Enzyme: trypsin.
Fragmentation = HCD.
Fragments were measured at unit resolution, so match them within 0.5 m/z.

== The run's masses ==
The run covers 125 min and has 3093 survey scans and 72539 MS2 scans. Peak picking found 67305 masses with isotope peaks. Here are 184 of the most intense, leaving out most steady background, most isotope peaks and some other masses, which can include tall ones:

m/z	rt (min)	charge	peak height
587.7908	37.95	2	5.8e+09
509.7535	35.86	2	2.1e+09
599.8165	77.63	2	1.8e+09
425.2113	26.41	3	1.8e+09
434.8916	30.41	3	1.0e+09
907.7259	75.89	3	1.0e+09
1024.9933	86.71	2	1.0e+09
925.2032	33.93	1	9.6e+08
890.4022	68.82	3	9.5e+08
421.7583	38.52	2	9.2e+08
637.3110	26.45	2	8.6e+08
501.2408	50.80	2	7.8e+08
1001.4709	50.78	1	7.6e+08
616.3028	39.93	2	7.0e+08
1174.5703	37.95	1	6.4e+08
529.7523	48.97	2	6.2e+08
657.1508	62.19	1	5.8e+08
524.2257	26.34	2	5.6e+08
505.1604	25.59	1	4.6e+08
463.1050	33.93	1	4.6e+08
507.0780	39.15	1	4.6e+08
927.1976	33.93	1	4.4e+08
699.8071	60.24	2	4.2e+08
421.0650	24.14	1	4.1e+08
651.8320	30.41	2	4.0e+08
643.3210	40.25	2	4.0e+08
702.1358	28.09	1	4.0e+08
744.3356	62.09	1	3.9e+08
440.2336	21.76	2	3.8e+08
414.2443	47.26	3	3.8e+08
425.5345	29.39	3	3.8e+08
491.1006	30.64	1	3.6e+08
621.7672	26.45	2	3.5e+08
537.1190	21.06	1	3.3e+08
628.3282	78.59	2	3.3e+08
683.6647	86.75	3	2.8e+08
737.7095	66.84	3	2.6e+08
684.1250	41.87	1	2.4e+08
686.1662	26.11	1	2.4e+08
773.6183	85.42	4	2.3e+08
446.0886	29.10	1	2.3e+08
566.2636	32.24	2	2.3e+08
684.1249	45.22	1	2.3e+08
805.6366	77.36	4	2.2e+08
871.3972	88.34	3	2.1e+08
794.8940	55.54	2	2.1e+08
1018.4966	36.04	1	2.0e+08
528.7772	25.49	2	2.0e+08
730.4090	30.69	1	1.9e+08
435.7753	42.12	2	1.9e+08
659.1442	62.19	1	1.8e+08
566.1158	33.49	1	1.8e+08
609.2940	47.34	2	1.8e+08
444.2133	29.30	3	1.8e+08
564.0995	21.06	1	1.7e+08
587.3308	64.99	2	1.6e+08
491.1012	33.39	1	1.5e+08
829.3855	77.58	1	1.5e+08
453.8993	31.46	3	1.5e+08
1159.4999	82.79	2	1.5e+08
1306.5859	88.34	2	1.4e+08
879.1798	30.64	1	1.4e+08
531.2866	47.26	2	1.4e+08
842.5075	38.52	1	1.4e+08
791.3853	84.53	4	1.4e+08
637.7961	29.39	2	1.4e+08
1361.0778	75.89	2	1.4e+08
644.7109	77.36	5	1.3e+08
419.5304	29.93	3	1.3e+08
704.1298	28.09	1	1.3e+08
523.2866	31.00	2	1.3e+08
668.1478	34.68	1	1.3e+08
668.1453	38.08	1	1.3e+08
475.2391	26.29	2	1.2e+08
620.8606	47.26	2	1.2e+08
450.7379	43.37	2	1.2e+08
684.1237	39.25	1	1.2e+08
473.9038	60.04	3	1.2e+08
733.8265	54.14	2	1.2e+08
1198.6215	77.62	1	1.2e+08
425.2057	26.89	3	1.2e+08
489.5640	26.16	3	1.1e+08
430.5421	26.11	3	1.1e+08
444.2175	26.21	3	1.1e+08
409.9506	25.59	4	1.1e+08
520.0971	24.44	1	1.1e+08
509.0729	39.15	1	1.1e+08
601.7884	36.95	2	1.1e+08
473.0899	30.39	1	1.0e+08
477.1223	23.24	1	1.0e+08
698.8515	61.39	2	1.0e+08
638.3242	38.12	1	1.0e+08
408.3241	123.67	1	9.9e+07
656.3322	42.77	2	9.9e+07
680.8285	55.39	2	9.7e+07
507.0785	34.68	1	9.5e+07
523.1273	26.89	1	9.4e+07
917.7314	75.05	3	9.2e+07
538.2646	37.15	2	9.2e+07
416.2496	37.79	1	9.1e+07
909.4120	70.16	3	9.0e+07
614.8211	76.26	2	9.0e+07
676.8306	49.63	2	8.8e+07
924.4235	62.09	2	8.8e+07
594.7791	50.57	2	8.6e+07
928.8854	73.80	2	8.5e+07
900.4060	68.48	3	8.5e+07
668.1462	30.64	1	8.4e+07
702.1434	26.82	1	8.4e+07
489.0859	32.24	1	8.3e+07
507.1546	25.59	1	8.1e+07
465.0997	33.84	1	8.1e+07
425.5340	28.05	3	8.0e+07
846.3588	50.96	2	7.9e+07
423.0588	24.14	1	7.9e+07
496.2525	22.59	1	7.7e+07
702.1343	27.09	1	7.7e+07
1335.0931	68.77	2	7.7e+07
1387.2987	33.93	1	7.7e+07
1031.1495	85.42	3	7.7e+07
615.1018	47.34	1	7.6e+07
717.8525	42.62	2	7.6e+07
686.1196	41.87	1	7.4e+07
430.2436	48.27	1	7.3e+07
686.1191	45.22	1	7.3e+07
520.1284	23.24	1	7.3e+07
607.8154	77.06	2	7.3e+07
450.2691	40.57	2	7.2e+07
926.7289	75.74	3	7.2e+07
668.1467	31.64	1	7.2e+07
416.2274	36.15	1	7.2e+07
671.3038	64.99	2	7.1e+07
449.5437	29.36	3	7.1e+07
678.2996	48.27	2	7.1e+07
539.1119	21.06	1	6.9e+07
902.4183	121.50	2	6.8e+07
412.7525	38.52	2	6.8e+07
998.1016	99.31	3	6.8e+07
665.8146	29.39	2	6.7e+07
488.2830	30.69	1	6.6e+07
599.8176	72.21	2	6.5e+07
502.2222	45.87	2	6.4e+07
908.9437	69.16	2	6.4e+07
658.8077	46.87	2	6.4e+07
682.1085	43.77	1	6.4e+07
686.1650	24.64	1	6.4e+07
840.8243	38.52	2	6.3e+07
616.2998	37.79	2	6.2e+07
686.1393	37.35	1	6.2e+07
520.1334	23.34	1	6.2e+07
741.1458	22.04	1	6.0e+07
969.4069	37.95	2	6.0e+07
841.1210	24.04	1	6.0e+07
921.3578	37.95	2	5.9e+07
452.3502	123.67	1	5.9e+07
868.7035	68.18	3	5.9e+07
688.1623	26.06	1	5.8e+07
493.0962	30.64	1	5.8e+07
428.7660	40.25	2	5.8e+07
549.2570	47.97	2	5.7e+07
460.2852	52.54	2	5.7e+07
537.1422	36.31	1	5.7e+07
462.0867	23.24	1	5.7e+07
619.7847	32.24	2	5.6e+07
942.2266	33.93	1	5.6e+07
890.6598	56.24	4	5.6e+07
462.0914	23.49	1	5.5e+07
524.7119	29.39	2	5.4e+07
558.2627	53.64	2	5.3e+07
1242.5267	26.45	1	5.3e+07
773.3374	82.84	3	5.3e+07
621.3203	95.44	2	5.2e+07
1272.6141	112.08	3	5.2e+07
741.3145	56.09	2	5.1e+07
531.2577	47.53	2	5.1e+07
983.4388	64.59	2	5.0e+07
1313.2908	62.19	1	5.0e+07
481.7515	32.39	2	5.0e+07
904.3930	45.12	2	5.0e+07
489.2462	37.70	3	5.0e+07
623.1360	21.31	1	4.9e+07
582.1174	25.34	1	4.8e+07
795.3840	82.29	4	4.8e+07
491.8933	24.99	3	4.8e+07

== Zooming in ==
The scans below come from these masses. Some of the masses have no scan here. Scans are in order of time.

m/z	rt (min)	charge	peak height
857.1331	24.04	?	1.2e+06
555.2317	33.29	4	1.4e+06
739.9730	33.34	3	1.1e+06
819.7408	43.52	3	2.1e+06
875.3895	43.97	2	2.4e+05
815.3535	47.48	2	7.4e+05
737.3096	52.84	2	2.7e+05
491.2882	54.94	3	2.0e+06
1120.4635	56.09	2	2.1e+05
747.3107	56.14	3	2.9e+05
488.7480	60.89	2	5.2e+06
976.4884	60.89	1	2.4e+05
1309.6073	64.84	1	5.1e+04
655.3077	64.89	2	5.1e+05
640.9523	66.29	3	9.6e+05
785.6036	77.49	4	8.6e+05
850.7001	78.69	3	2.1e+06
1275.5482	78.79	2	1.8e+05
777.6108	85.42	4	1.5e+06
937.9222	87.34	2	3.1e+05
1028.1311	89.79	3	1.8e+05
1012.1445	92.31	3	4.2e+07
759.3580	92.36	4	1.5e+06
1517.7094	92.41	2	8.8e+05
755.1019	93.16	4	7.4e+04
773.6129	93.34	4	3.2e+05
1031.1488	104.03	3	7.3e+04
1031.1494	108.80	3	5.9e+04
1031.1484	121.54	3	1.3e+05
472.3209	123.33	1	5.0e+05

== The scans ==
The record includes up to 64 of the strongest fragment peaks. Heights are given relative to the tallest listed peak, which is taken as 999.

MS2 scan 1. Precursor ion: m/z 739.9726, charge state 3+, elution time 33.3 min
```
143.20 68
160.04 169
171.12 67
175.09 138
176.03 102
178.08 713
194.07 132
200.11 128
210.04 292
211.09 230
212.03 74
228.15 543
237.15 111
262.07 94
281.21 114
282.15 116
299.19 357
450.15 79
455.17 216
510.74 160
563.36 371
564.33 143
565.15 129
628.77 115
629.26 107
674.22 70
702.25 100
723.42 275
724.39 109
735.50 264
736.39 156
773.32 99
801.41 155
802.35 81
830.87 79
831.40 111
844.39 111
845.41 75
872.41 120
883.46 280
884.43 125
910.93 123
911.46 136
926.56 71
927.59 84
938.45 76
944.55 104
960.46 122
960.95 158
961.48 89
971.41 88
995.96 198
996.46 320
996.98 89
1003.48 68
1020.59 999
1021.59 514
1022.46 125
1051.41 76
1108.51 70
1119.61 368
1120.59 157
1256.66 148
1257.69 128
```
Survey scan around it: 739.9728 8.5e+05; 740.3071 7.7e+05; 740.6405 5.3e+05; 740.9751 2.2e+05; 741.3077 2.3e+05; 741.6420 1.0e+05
Annotated peaks:
1020.59: y(8)
228.15: b(2)
1021.59: y(8) isotope
563.36: y(5)
1119.61: y(9)
299.19: b(3)
883.46: y(7)
723.42: y(6)
995.96: y(16)^2
1120.59: y(9) isotope
1256.66: y(10)
564.33: y(5) isotope
175.09: y(1)
1257.69: y(10) isotope
884.43: y(7) isotope
910.93: y(14)^2
960.46: y(15)^2
282.15: b(3)-NH3 or y(5)^2
628.77: y(10)^2
281.21: b(3)-H2O
724.39: y(6) isotope
830.87: y(13)^2
1003.48: y(8)-NH3
Suggested sequence: VQAVC(+57.02)C(+57.02)EDHVHC(+57.02)C(+57.02)PSGFR
Probability correct: 99%

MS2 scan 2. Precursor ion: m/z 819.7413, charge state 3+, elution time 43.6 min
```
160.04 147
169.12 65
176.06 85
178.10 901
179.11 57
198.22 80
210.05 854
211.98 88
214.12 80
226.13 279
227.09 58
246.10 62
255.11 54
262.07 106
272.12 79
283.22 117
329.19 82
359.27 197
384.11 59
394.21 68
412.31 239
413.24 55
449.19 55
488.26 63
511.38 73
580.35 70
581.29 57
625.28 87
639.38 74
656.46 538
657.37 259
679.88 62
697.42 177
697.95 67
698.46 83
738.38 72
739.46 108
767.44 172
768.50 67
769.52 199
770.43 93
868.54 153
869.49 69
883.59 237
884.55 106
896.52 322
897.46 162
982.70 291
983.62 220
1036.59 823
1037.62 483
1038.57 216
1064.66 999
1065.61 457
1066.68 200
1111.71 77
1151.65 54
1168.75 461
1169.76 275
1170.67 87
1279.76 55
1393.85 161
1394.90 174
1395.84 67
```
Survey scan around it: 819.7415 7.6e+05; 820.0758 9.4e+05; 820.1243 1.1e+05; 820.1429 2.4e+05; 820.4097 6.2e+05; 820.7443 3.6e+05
Annotated peaks:
1064.66: b(11)
1036.59: a(11)
656.46: y(6)
1168.75: y(11)
1065.61: b(11) isotope
896.52: b(9)
982.70: y(9)
1169.76: y(11) isotope
657.37: y(6) isotope
883.59: y(8)
983.62: y(9) isotope
769.52: y(7)
359.27: y(3)
697.42: y(13)^2
1394.90: y(13) isotope
767.44: b(8)
897.46: b(9) isotope
1393.85: y(13)
868.54: a(9)
283.22: a(3)
739.46: a(8)
884.55: y(8) isotope
770.43: y(7) isotope
214.12: b(2)
1111.71: y(10)
738.38: b(15)^2
768.50: b(8) isotope
488.26: y(4)
1279.76: y(12)-NH3
1151.65: y(11)-NH3
Suggested sequence: GRPQEAGAEPAPQGEVNLPAESPR
Probability correct: 99%

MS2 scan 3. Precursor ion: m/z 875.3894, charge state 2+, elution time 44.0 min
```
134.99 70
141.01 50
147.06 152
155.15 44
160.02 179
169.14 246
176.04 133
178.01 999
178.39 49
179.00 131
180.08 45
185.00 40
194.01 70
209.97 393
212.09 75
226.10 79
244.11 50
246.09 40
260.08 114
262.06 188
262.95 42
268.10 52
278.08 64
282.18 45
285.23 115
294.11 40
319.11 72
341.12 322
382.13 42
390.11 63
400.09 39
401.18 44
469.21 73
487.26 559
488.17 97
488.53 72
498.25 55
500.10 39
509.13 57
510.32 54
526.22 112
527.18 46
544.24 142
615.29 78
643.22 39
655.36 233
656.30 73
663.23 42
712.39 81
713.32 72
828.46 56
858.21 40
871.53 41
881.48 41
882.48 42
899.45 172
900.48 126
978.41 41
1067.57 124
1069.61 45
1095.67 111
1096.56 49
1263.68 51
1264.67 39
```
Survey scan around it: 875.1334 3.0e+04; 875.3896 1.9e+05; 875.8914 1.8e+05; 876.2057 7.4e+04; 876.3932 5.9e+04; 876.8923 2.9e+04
Annotated peaks:
487.26: y(5)
655.36: y(7)
262.06: y(2)
899.45: b(8)
147.06: y(1)
900.48: b(8) isotope
1067.57: a(10)
285.23: b(2)
1095.67: b(10)
488.17: y(5) isotope
656.30: y(7) isotope
319.11: y(3)
713.32: b(6)
390.11: y(4)
828.46: b(7)
1263.68: b(12)
244.11: y(2)-H2O
1096.56: b(10) isotope
382.13: b(3)
881.48: b(8)-H2O
978.41: b(9)-H2O
1264.67: b(12) isotope
Suggested sequence: FHPDTDDAPVPAPAGDQ
Probability correct: 99%

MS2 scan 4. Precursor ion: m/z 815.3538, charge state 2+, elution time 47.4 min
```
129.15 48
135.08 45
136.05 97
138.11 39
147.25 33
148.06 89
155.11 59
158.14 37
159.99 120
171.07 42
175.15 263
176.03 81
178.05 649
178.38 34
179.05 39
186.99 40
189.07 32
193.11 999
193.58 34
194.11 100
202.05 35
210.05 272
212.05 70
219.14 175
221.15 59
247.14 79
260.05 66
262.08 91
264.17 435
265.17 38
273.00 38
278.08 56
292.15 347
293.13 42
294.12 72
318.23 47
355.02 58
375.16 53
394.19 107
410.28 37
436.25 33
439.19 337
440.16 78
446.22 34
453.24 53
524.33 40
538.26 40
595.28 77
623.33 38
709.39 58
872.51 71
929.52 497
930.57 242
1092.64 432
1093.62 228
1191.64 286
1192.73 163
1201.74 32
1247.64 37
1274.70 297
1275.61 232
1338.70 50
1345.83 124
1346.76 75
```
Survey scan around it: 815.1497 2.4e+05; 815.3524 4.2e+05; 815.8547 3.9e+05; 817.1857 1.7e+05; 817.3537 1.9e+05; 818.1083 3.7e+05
Annotated peaks:
193.11: a(1)
929.52: y(8)
264.17: a(2)
1092.64: y(9)
292.15: b(2)
439.19: b(3)
1191.64: y(10)
175.15: y(1)
930.57: y(8) isotope
1093.62: y(9) isotope
1192.73: y(10) isotope
136.05: imm Y
440.16: b(3) isotope
595.28: y(5)
872.51: y(7)
221.15: b(1)
709.39: y(6)
453.24: y(3)
1338.70: y(11)
524.33: y(4)
538.26: b(4)
158.14: y(1)-NH3
436.25: y(3)-NH3
Suggested sequence: (+57.02)-YAM(+15.99)VYGYNAAYDR
Probability correct: 85%
Other possibilities: something unlisted (confidence 15%)

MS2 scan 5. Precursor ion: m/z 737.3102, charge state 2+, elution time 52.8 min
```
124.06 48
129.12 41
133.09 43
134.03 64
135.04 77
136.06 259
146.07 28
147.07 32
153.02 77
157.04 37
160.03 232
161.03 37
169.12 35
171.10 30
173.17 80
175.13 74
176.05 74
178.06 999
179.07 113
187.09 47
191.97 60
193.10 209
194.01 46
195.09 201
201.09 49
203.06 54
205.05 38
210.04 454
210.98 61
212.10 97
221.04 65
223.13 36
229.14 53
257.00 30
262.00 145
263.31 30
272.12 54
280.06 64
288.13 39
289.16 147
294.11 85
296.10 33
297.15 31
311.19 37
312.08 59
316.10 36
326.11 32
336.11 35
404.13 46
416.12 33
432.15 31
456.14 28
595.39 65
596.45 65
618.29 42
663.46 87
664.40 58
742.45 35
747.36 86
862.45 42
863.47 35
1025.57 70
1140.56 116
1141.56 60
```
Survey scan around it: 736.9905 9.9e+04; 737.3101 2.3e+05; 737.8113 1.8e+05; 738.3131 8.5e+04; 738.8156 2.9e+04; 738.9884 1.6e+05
Annotated peaks:
136.06: imm Y
193.10: a(2)
289.16: y(2)
1140.56: y(9)
747.36: y(6)
175.13: y(1)
1025.57: y(8)
221.04: b(2)
1141.56: y(9) isotope
272.12: y(2)-NH3
203.06: b(2)-H2O
404.13: y(3)
618.29: y(5)
862.45: y(7)
157.04: y(1)-H2O
316.10: b(3)-H2O
Suggested sequence: GYLDYDEVDDNR
Probability correct: 99%

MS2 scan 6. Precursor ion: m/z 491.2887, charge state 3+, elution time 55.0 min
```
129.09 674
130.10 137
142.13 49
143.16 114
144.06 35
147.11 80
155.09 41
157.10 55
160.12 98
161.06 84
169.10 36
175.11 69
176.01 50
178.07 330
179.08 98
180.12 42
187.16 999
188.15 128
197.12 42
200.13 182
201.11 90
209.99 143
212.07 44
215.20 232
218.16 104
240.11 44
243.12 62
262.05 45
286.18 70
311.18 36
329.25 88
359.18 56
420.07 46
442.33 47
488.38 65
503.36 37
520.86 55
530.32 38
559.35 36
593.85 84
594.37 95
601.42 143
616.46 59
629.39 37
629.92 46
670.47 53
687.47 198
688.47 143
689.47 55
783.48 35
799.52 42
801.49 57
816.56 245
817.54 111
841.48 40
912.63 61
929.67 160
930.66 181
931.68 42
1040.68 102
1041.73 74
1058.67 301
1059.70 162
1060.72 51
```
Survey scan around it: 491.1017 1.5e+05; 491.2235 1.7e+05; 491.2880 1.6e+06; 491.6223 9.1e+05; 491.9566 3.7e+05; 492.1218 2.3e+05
Annotated peaks:
187.16: a(2)
129.09: y(1)-H2O
1058.67: y(9)
816.56: y(7)
215.20: b(2)
687.47: y(6)
200.13: y(2)-H2O
1059.70: y(9) isotope
929.67: y(8)
817.54: y(7) isotope
218.16: y(2)
1040.68: y(9)-H2O
593.85: y(10)^2
147.11: y(1)
1041.73: y(9)-H2O isotope
286.18: b(3)
912.63: y(8)-NH3
616.46: y(5)
520.86: y(9)-H2O^2
670.47: y(6)-NH3
197.12: b(2)-H2O
799.52: y(7)-NH3
503.36: y(4)
629.39: y(11)^2
Suggested sequence: TLAKELEALREAK
Probability correct: 99%

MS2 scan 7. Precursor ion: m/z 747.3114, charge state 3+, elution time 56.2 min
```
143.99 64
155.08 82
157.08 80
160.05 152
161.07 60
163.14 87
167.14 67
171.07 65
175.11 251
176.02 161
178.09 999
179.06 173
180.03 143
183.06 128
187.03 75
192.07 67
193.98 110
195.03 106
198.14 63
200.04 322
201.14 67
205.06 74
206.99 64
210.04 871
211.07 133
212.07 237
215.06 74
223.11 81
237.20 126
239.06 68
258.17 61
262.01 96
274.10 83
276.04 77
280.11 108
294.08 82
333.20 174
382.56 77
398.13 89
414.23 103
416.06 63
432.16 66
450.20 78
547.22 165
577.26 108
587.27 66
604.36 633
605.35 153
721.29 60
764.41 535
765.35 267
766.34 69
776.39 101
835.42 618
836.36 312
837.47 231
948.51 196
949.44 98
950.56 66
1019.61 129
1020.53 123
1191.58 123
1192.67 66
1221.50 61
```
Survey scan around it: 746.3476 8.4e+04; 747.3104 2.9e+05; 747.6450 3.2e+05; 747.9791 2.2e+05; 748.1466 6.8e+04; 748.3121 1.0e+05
Annotated peaks:
604.36: y(5)
835.42: y(7)
764.41: y(6)
200.04: b(2)
836.36: y(7) isotope
765.35: y(6) isotope
175.11: y(1)
948.51: y(8)
547.22: y(4)
605.35: y(5) isotope
1019.61: y(9)
1191.58: y(11)
414.23: b(4)
776.39: b(7)
949.44: y(8) isotope
450.20: y(3)
1192.67: y(11) isotope
432.16: y(3)-H2O
1221.50: b(11)
Suggested sequence: AQLTSC(+57.02)DLC(+57.02)GDALAC(+57.02)GPC(+57.02)DR
Probability correct: 99%

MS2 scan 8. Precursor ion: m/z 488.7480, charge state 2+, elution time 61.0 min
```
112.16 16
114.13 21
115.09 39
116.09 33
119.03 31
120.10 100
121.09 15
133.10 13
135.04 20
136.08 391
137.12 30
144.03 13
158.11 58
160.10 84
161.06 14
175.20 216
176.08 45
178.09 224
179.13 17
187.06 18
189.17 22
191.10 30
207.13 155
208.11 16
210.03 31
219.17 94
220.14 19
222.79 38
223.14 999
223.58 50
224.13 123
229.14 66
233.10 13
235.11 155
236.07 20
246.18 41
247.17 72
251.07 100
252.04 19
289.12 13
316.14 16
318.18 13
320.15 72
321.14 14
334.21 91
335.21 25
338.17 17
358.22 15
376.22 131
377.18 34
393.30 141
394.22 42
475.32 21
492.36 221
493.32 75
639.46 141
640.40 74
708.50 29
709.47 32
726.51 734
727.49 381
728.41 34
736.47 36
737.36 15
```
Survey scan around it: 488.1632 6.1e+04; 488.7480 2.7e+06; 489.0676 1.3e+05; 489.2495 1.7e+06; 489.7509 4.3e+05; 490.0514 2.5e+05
Annotated peaks:
223.14: a(2)
726.51: y(6)
136.08: imm Y
727.49: y(6) isotope
492.36: y(4)
175.20: y(1)
639.46: y(5)
393.30: y(3)
376.22: y(3)-NH3
251.07: b(2)
120.10: imm F
493.32: y(4) isotope
640.40: y(5) isotope
320.15: b(3)-H2O
229.14: y(2)-NH3
158.11: y(1)-NH3
394.22: y(3) isotope
246.18: y(2)
377.18: y(3)-NH3 isotope
709.47: y(6)-NH3
708.50: y(6)-H2O
475.32: y(4)-NH3
Suggested sequence: SYSFVFAR
Probability correct: 99%

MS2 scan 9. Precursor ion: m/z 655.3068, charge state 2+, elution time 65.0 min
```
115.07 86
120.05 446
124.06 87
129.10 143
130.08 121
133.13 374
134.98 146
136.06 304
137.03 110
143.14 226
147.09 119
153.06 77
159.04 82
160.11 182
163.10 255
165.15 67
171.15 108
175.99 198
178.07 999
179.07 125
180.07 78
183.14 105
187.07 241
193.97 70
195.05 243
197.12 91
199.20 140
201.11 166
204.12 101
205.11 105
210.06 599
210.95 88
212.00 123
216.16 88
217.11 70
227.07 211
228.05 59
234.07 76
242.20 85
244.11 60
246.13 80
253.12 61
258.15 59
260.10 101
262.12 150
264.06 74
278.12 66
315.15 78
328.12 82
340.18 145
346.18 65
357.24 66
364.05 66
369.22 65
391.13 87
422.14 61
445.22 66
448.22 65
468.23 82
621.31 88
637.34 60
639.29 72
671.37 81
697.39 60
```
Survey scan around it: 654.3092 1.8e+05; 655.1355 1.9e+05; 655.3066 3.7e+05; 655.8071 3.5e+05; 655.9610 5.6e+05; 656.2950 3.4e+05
Annotated peaks:
133.13: y(1)
187.07: b(2)-H2O or y(2)-NH3
262.12: b(3)
205.11: b(2)
204.12: y(2)
621.31: b(6)-H2O
391.13: b(4)
115.07: y(1)-H2O
671.37: y(6)
315.15: y(3)-NH3
234.07: a(3)
639.29: b(6)
445.22: y(4)
244.11: b(3)-H2O
Suggested sequence: FGGEFTPELQAN
Probability correct: 99%

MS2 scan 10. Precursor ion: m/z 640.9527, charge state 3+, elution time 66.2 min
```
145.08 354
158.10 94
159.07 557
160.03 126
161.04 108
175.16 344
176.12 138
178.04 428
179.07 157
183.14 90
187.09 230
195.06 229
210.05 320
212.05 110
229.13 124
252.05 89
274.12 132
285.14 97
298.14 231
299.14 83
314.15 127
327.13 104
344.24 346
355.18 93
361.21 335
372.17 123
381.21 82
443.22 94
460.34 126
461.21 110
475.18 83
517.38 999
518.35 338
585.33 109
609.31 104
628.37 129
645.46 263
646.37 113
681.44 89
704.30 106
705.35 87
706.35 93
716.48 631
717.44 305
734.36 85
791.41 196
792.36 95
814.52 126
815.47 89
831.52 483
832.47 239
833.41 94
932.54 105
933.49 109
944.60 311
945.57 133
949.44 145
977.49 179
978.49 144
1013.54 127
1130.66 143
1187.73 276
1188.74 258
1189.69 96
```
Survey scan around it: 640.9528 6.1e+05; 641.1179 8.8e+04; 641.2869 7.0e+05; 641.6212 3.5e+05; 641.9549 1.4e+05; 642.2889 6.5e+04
Annotated peaks:
517.38: y(4)
716.48: y(6)
159.07: imm W
831.52: y(7)
145.08: b(2)
344.24: y(2)-NH3
175.16: y(1)
518.35: y(4) isotope
361.21: y(2)
944.60: y(8)
717.44: y(6) isotope
1187.73: y(10)
645.46: y(5)
1188.74: y(10) isotope
832.47: y(7) isotope
791.41: b(7)
977.49: b(8)
1130.66: y(9)
945.57: y(8) isotope
274.12: b(3)
460.34: y(3)
814.52: y(7)-NH3
646.37: y(5) isotope
792.36: b(7) isotope
706.35: a(6)
734.36: b(6)
Suggested sequence: SGEYC(+57.02)HGWLDAQGVWR
Probability correct: 99%

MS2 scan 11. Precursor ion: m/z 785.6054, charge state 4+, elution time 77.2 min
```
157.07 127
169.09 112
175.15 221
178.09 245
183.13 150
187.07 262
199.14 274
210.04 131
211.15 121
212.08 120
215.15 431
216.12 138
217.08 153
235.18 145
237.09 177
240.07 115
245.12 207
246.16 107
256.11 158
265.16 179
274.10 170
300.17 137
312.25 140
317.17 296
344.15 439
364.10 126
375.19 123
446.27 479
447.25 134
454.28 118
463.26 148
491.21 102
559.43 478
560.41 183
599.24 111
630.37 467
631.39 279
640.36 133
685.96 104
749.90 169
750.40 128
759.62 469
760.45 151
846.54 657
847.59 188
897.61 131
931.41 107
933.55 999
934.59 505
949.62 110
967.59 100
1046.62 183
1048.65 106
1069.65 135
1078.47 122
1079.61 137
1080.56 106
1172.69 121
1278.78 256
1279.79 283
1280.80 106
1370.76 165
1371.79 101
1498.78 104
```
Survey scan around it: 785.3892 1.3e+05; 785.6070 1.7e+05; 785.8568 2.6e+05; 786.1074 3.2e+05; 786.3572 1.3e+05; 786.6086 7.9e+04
Annotated peaks:
933.55: y(9)
846.54: y(8)
934.59: y(9) isotope
446.27: y(4)
559.43: y(5)
759.62: y(7)
630.37: y(6)
344.15: b(3)
215.15: b(2)
317.17: y(3)
187.07: a(2)
175.15: y(1)
847.59: y(8) isotope
1046.62: y(10)
560.41: y(5) isotope
760.45: y(7) isotope
463.26: a(4)
300.17: y(3)-NH3
447.25: y(4) isotope
157.07: y(1)-H2O
246.16: y(2)
491.21: b(4)
Suggested sequence: VDEFPLC(+57.02)GH(+57.02)MVSDEYEQLSSEALEAAR
Probability correct: 35%
Other possibilities: VDEFPLC(+57.02)GHM(+57.02)VSDEYEQLSSEALEAAR (confidence 15%); VDEFPLC(+57.02)GHMVSDE(+57.02)YEQLSSEALEAAR (confidence 10%); VDEFPLC(+57.02)GHMVSDEYE(+57.02)QLSSEALEAAR (confidence 10%); something unlisted (confidence 30%)

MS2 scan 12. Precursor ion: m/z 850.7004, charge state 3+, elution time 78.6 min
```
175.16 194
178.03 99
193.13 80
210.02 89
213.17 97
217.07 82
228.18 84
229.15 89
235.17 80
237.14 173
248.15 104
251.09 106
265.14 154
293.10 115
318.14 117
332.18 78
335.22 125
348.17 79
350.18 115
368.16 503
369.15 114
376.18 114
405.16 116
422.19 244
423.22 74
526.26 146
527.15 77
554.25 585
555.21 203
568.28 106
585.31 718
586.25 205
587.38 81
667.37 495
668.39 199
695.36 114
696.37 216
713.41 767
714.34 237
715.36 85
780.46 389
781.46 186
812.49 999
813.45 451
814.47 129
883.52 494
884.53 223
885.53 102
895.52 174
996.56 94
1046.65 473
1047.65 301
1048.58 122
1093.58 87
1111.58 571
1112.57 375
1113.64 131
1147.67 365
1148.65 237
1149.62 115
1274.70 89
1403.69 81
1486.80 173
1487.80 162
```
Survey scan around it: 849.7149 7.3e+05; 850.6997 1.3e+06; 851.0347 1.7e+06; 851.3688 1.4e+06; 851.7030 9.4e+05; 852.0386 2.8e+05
Annotated peaks:
812.49: y(6)
713.41: y(5)
585.31: y(4)
554.25: b(4)
1111.58: b(9)
368.16: b(3)
667.37: b(5)
883.52: y(7)
1046.65: y(8)
813.45: y(6) isotope
780.46: b(6)
1112.57: b(9) isotope
1147.67: y(9)
1047.65: y(8) isotope
422.19: y(3)
714.34: y(5) isotope
1148.65: y(9) isotope
884.53: y(7) isotope
696.37: y(5)-NH3
586.25: y(4) isotope
555.21: b(4) isotope
668.39: b(5) isotope
175.16: y(1)
781.46: b(6) isotope
895.52: b(7)
526.26: a(4)
335.22: y(2)
318.14: y(2)-NH3
405.16: y(3)-NH3
350.18: b(3)-H2O
695.36: y(5)-H2O
369.15: b(3) isotope
568.28: y(4)-NH3
213.17: b(2)-H2O
996.56: b(8)
1274.70: b(10)
1093.58: b(9)-H2O
1403.69: b(11)
348.17: y(5)-H2O^2
423.22: y(3) isotope
Suggested sequence: DDHWIIDTDYETYAVQYSC(+57.02)R
Probability correct: 99%

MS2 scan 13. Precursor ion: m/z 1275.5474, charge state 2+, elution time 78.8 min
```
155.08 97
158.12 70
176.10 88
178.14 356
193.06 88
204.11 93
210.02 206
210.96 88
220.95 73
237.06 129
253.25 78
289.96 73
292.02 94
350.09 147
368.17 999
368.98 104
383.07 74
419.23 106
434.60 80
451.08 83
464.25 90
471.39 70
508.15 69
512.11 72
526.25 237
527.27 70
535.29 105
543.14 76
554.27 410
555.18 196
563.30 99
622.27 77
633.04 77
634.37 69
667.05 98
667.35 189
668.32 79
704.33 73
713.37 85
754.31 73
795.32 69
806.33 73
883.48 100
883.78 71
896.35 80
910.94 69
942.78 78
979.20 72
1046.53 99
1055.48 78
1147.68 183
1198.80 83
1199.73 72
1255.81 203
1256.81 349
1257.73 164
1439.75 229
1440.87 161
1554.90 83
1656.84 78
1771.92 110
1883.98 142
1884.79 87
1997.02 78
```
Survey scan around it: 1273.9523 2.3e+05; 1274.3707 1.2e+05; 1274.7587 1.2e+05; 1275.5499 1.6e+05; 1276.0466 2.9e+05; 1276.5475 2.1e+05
The same neutral mass as scan 12, at another charge and at about the same time. The peaks in common include that scan's b(3), b(4), b(5), y(5), y(7), y(8) and y(9).
Annotated peaks:
368.17: b(3)
554.27: b(4)
526.25: a(4)
1439.75: y(11)
555.18: b(4) isotope
667.35: b(5)
1147.68: y(9)
1440.87: y(11) isotope
350.09: b(3)-H2O
1883.98: y(15)
368.98: b(3) isotope
883.48: y(7)
1046.53: y(8)
1884.79: y(15) isotope
713.37: y(5)
1554.90: y(12)
668.32: b(5) isotope
1997.02: y(16)
942.78: y(15)^2
158.12: y(1)-NH3
795.32: y(6)-NH3
Suggested sequence: DDHWIIDTDYETYAVQYSC(+57.02)R
Probability correct: 90%

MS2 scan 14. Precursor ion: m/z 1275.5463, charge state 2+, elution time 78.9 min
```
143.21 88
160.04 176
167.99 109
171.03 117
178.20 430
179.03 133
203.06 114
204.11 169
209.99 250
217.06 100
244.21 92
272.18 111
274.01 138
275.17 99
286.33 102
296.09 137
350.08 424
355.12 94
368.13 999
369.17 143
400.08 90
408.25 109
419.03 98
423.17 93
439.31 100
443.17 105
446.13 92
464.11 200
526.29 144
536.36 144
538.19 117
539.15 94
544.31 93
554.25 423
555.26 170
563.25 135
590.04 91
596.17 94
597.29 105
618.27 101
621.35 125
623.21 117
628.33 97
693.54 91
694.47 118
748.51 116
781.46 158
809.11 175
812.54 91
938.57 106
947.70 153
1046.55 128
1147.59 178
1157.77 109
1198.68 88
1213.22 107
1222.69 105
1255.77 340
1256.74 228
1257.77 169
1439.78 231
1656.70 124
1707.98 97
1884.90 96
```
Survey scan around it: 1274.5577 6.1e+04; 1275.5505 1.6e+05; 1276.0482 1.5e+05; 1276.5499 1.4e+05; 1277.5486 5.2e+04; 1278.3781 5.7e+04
The same neutral mass as scan 12, in a different charge state and at about the same time. Shared peaks include that scan's b(3), b(4), y(6), y(8) and y(9).
Annotated peaks:
368.13: b(3)
350.08: b(3)-H2O
554.25: b(4)
1439.78: y(11)
1147.59: y(9)
555.26: b(4) isotope
536.36: b(4)-H2O
526.29: a(4)
369.17: b(3) isotope
1046.55: y(8)
203.06: a(2)
812.54: y(6)
Suggested sequence: DDHWIIDTDYETYAVQYSC(+57.02)R
Probability correct: 85%
Other possibilities: something unlisted (confidence 15%)

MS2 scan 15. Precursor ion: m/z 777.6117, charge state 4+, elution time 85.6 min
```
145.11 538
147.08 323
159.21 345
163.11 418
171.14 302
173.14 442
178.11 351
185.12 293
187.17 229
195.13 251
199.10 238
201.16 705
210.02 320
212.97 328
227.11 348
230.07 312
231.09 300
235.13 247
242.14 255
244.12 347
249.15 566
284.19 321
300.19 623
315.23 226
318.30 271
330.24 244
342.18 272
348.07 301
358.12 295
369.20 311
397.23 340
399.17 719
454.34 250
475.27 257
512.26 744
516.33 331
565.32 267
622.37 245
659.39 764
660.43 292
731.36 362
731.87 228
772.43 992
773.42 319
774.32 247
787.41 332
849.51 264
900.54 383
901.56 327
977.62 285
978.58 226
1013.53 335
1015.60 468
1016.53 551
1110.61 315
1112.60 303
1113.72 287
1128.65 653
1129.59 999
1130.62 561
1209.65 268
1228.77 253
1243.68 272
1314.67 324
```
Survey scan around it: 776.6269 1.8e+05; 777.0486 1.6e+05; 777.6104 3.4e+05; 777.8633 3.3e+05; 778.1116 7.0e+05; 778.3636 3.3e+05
Annotated peaks:
1129.59: b(10)
772.43: b(7)
659.39: b(6)
512.26: b(5)
399.17: b(4)
1130.62: b(10) isotope
1015.60: b(9)
900.54: b(8)
147.08: y(1)
773.42: b(7) isotope
1112.60: b(10)-NH3
185.12: a(2)
660.43: b(6) isotope
342.18: b(3)
195.13: b(2)-H2O
330.24: b(6)^2
Suggested sequence: DPEGLFLQDNIVAEFSVDENGH(+57.02)M(+15.99)SATAK
Probability correct: 20%
Other possibilities: DPEGLFLQDNIVAE(+57.02)FSVDENGHM(+15.99)SATAK (confidence 5%); DPEGLFLQDNIVAEFSVDE(+57.02)NGHM(+15.99)SATAK (confidence 5%); something unlisted (confidence 70%)

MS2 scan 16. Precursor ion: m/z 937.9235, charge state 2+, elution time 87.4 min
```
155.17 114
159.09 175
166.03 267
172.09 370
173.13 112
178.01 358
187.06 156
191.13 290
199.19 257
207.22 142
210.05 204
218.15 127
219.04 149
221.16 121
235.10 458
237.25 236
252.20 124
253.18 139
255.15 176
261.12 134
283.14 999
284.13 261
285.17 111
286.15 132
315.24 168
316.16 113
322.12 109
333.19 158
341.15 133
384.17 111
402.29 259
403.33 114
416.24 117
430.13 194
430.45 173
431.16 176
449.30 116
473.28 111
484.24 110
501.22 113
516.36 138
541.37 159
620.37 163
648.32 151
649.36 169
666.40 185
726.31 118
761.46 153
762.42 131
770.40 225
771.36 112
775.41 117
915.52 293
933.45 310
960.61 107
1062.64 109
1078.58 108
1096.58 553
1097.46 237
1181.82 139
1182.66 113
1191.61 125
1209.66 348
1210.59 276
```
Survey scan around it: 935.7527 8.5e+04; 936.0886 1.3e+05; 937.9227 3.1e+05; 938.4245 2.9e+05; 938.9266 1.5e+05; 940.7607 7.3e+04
Annotated peaks:
1096.58: b(9)
1209.66: b(10)
933.45: b(8)
915.52: b(8)-H2O
1210.59: b(10) isotope
166.03: y(1)
1097.46: b(9) isotope
237.25: y(2)
770.40: b(7)
666.40: y(6)
649.36: y(6)-NH3
761.46: y(7)-H2O
648.32: y(6)-H2O
1191.61: b(10)-H2O
449.30: b(4)
771.36: b(7) isotope
384.17: y(3)
1078.58: b(9)-H2O
Suggested sequence: FGEDPHSYYLPGQFAF
Probability correct: 99%

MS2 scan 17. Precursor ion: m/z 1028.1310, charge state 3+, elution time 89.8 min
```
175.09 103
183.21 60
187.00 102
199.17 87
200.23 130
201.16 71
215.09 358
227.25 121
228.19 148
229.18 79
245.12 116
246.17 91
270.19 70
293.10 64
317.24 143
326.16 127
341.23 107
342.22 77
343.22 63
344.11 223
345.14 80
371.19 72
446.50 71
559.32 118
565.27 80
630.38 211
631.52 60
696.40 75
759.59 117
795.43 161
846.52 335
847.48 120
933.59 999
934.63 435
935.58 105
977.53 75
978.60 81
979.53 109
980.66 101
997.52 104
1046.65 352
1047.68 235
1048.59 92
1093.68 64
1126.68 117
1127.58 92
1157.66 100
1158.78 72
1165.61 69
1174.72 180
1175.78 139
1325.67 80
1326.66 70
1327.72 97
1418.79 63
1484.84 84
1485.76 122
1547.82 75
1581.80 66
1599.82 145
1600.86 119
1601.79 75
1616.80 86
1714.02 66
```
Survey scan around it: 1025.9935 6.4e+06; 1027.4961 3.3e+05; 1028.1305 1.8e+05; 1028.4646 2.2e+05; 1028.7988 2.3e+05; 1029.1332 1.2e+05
Annotated peaks:
933.59: y(9)
934.63: y(9) isotope
215.09: b(2)
1046.65: y(10)
846.52: y(8)
1047.68: y(10) isotope
344.11: b(3)
630.38: y(6)
1174.72: y(11)
228.19: y(2)-H2O
317.24: y(3)
1175.78: y(11) isotope
326.16: b(3)-H2O
847.48: y(8) isotope
559.32: y(5)
759.59: y(7)
175.09: y(1)
1157.66: y(11)-NH3
1616.80: b(14)
1158.78: y(11)-NH3 isotope
446.50: y(4)
631.52: y(6) isotope
Suggested sequence: VDEFPLC(+57.02)GHMVSDEYEQLSSEALEAAR
Probability correct: 99%

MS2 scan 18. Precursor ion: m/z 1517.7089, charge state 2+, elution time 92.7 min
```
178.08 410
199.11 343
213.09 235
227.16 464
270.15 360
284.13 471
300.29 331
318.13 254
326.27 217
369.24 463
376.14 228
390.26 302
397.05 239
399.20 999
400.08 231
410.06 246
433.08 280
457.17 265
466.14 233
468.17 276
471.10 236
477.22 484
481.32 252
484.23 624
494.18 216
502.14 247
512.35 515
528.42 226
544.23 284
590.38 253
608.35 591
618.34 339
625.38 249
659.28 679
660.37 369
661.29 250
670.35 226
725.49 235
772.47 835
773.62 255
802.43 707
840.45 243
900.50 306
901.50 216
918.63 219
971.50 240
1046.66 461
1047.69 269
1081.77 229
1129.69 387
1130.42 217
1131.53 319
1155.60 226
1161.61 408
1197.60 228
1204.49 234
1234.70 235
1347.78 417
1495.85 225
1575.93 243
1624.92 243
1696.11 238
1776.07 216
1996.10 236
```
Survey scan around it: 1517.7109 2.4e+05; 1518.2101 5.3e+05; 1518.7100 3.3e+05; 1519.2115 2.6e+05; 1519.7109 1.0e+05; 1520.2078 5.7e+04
Annotated peaks:
399.20: b(4)
772.47: b(7)
802.43: y(8)
659.28: b(6)
608.35: y(6)
512.35: b(5)
477.22: y(5)
1129.69: b(10)
660.37: b(6) isotope
900.50: b(8)
390.26: y(4)
773.62: b(7) isotope
590.38: y(6)-H2O
213.09: b(2)
400.08: b(4) isotope
494.18: b(5)-H2O
901.50: b(8) isotope
Suggested sequence: DPEGLFLQDNIVAEFSVDENGHMSATAK
Probability correct: 90%

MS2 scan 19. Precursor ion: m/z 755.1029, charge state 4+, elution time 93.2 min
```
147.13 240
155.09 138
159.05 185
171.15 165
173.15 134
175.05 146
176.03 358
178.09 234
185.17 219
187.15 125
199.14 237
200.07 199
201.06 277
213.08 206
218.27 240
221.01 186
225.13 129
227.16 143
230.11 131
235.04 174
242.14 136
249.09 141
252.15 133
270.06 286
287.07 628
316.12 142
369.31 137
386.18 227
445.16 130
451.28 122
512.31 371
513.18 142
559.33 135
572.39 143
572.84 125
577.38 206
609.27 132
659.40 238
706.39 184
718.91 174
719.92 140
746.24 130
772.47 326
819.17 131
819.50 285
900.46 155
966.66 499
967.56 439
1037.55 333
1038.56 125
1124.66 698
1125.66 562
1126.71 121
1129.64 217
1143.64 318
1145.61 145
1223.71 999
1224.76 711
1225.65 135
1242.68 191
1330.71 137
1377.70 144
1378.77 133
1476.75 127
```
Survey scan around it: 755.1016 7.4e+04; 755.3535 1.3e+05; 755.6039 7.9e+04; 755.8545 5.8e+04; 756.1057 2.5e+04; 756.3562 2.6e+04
Annotated peaks:
512.31: b(5)
772.47: b(7)
1143.64: y(11)
147.13: y(1)
218.27: y(2)
659.40: b(6)
185.17: a(2)
1129.64: b(10)
213.08: b(2)
1242.68: b(11) or y(12)
900.46: b(8)
572.39: y(11)^2
513.18: b(5) isotope
1476.75: y(14)
Suggested sequence: DPEGLFLQDNIVAEFSVDEN(-17.03)GHMSATAK
Probability correct: 30%
Other possibilities: something unlisted (confidence 70%)

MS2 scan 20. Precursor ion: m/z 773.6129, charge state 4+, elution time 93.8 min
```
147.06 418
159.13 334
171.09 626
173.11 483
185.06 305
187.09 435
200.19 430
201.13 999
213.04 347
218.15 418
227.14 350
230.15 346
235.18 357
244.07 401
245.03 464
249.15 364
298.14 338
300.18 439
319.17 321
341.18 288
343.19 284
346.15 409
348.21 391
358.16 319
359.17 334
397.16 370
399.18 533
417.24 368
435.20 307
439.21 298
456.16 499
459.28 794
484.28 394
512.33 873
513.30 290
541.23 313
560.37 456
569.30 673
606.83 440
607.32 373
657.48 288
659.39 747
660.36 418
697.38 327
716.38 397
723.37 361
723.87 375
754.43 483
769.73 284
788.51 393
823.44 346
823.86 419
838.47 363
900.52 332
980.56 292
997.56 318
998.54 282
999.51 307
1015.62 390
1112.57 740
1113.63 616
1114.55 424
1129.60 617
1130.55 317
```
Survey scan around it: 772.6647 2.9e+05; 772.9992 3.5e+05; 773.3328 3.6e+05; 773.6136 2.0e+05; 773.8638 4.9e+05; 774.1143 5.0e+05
Annotated peaks:
569.30: b(5)
399.18: b(3)
456.16: b(4)
173.11: b(1)
147.06: y(1)
218.15: y(2)
716.38: b(6)
319.17: y(3)
439.21: b(4)-NH3
Suggested sequence: (+57.02)-DPEGLFLQDNIVAEFSVDENGHMSATAK
Probability correct: 35%
Other possibilities: something unlisted (confidence 65%)

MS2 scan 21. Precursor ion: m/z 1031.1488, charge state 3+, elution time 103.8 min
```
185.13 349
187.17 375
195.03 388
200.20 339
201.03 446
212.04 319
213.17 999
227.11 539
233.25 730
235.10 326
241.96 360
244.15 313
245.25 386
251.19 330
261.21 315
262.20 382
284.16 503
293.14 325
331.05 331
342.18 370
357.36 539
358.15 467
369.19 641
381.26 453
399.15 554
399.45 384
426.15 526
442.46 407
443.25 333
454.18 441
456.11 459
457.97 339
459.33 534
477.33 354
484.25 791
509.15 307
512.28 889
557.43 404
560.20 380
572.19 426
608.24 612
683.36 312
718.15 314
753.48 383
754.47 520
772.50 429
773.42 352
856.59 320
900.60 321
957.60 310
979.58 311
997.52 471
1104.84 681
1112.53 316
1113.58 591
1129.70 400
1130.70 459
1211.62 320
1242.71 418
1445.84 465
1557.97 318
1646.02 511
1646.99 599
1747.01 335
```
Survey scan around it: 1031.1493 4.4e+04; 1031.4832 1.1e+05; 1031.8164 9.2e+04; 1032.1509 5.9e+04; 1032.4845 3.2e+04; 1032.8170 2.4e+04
Annotated peaks:
213.17: b(2)
512.28: b(5)
608.24: y(6)
399.15: b(4)
772.50: b(7)
1242.71: b(11) or b(22)^2
1129.70: b(10)
342.18: b(3)
477.33: y(5)
185.13: a(2)
200.20: y(2)-H2O or b(4)^2
900.60: b(8)
Suggested sequence: DPEGLFLQDNIVAEFSVDENGH(+57.02)MSATAK
Probability correct: 20%
Other possibilities: DPEGLFLQDNIVAEFSVDE(+57.02)NGHMSATAK (confidence 5%); something unlisted (confidence 75%)

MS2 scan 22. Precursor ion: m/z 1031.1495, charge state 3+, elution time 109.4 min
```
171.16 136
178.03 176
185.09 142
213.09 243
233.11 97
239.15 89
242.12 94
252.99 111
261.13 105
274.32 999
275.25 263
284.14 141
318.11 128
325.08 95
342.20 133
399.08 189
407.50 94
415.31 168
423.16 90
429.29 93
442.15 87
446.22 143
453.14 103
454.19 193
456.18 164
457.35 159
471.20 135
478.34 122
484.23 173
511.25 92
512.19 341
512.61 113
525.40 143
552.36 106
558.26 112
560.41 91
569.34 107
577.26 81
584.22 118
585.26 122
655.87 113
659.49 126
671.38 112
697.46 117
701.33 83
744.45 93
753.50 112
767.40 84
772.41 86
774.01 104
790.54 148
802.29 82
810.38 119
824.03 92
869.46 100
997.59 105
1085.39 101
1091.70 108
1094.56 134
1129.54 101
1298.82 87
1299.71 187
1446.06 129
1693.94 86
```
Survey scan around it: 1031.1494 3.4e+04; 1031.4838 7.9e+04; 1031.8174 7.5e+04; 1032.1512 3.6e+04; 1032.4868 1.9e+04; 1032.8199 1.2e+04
Annotated peaks:
512.19: b(5)
213.09: b(2)
399.08: b(4)
484.23: a(5)
185.09: a(2)
342.20: b(3)
1129.54: b(10)
1085.39: y(10)-NH3
239.15: y(5)^2
772.41: b(7)
802.29: y(7)
Suggested sequence: DPEGLFLQDNIVAEFSVDENGH(+57.02)MSATAK
Probability correct: 15%
Other possibilities: DPEGLFLQDNIVAEFSVDENGHM(+57.02)SATAK (confidence 10%); something unlisted (confidence 75%)

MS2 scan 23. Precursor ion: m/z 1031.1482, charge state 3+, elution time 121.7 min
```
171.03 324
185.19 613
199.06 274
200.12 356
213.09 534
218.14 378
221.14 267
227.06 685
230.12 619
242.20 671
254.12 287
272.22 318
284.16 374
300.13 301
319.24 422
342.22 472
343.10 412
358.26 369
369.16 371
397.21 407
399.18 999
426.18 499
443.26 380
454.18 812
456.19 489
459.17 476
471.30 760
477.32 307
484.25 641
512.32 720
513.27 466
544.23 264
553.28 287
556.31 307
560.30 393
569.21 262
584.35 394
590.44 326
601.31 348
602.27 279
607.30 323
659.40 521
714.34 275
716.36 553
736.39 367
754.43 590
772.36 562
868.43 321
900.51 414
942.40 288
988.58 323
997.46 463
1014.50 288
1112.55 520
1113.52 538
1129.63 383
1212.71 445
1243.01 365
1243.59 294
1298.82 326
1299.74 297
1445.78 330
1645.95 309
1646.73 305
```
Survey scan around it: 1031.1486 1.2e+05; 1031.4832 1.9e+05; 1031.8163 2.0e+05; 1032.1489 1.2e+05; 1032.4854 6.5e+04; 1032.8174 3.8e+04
Annotated peaks: -
Suggested sequence: no reliable match

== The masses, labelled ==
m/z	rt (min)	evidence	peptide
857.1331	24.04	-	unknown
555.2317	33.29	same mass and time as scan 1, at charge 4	VQAVC(+57.02)C(+57.02)EDHVHC(+57.02)C(+57.02)PSGFR
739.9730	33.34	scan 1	VQAVC(+57.02)C(+57.02)EDHVHC(+57.02)C(+57.02)PSGFR
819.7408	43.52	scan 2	GRPQEAGAEPAPQGEVNLPAESPR
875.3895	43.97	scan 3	FHPDTDDAPVPAPAGDQ
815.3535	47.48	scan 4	(+57.02)-YAM(+15.99)VYGYNAAYDR
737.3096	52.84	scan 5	GYLDYDEVDDNR
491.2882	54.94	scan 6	TLAKELEALREAK
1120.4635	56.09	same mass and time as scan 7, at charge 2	AQLTSC(+57.02)DLC(+57.02)GDALAC(+57.02)GPC(+57.02)DR
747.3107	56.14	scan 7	AQLTSC(+57.02)DLC(+57.02)GDALAC(+57.02)GPC(+57.02)DR
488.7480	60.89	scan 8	SYSFVFAR
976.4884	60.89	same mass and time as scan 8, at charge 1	SYSFVFAR
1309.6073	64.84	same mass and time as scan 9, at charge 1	FGGEFTPELQAN
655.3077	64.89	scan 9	FGGEFTPELQAN
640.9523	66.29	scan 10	SGEYC(+57.02)HGWLDAQGVWR
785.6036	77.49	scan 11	VDEFPLC(+57.02)GH(+57.02)MVSDEYEQLSSEALEAAR (only a guess)
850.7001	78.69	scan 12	DDHWIIDTDYETYAVQYSC(+57.02)R
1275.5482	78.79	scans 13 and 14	DDHWIIDTDYETYAVQYSC(+57.02)R
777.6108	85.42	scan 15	DPEGLFLQDNIVAEFSVDENGH(+57.02)M(+15.99)SATAK (only a guess)
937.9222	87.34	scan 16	FGEDPHSYYLPGQFAF
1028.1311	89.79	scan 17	VDEFPLC(+57.02)GHMVSDEYEQLSSEALEAAR
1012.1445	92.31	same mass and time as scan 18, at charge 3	DPEGLFLQDNIVAEFSVDENGHMSATAK
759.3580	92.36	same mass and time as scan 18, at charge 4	DPEGLFLQDNIVAEFSVDENGHMSATAK
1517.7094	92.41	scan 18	DPEGLFLQDNIVAEFSVDENGHMSATAK
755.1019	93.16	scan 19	DPEGLFLQDNIVAEFSVDEN(-17.03)GHMSATAK (only a guess)
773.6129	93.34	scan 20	(+57.02)-DPEGLFLQDNIVAEFSVDENGHMSATAK (only a guess)
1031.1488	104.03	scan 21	DPEGLFLQDNIVAEFSVDENGH(+57.02)MSATAK (only a guess)
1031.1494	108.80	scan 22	DPEGLFLQDNIVAEFSVDENGH(+57.02)MSATAK (only a guess)
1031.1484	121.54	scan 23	unknown
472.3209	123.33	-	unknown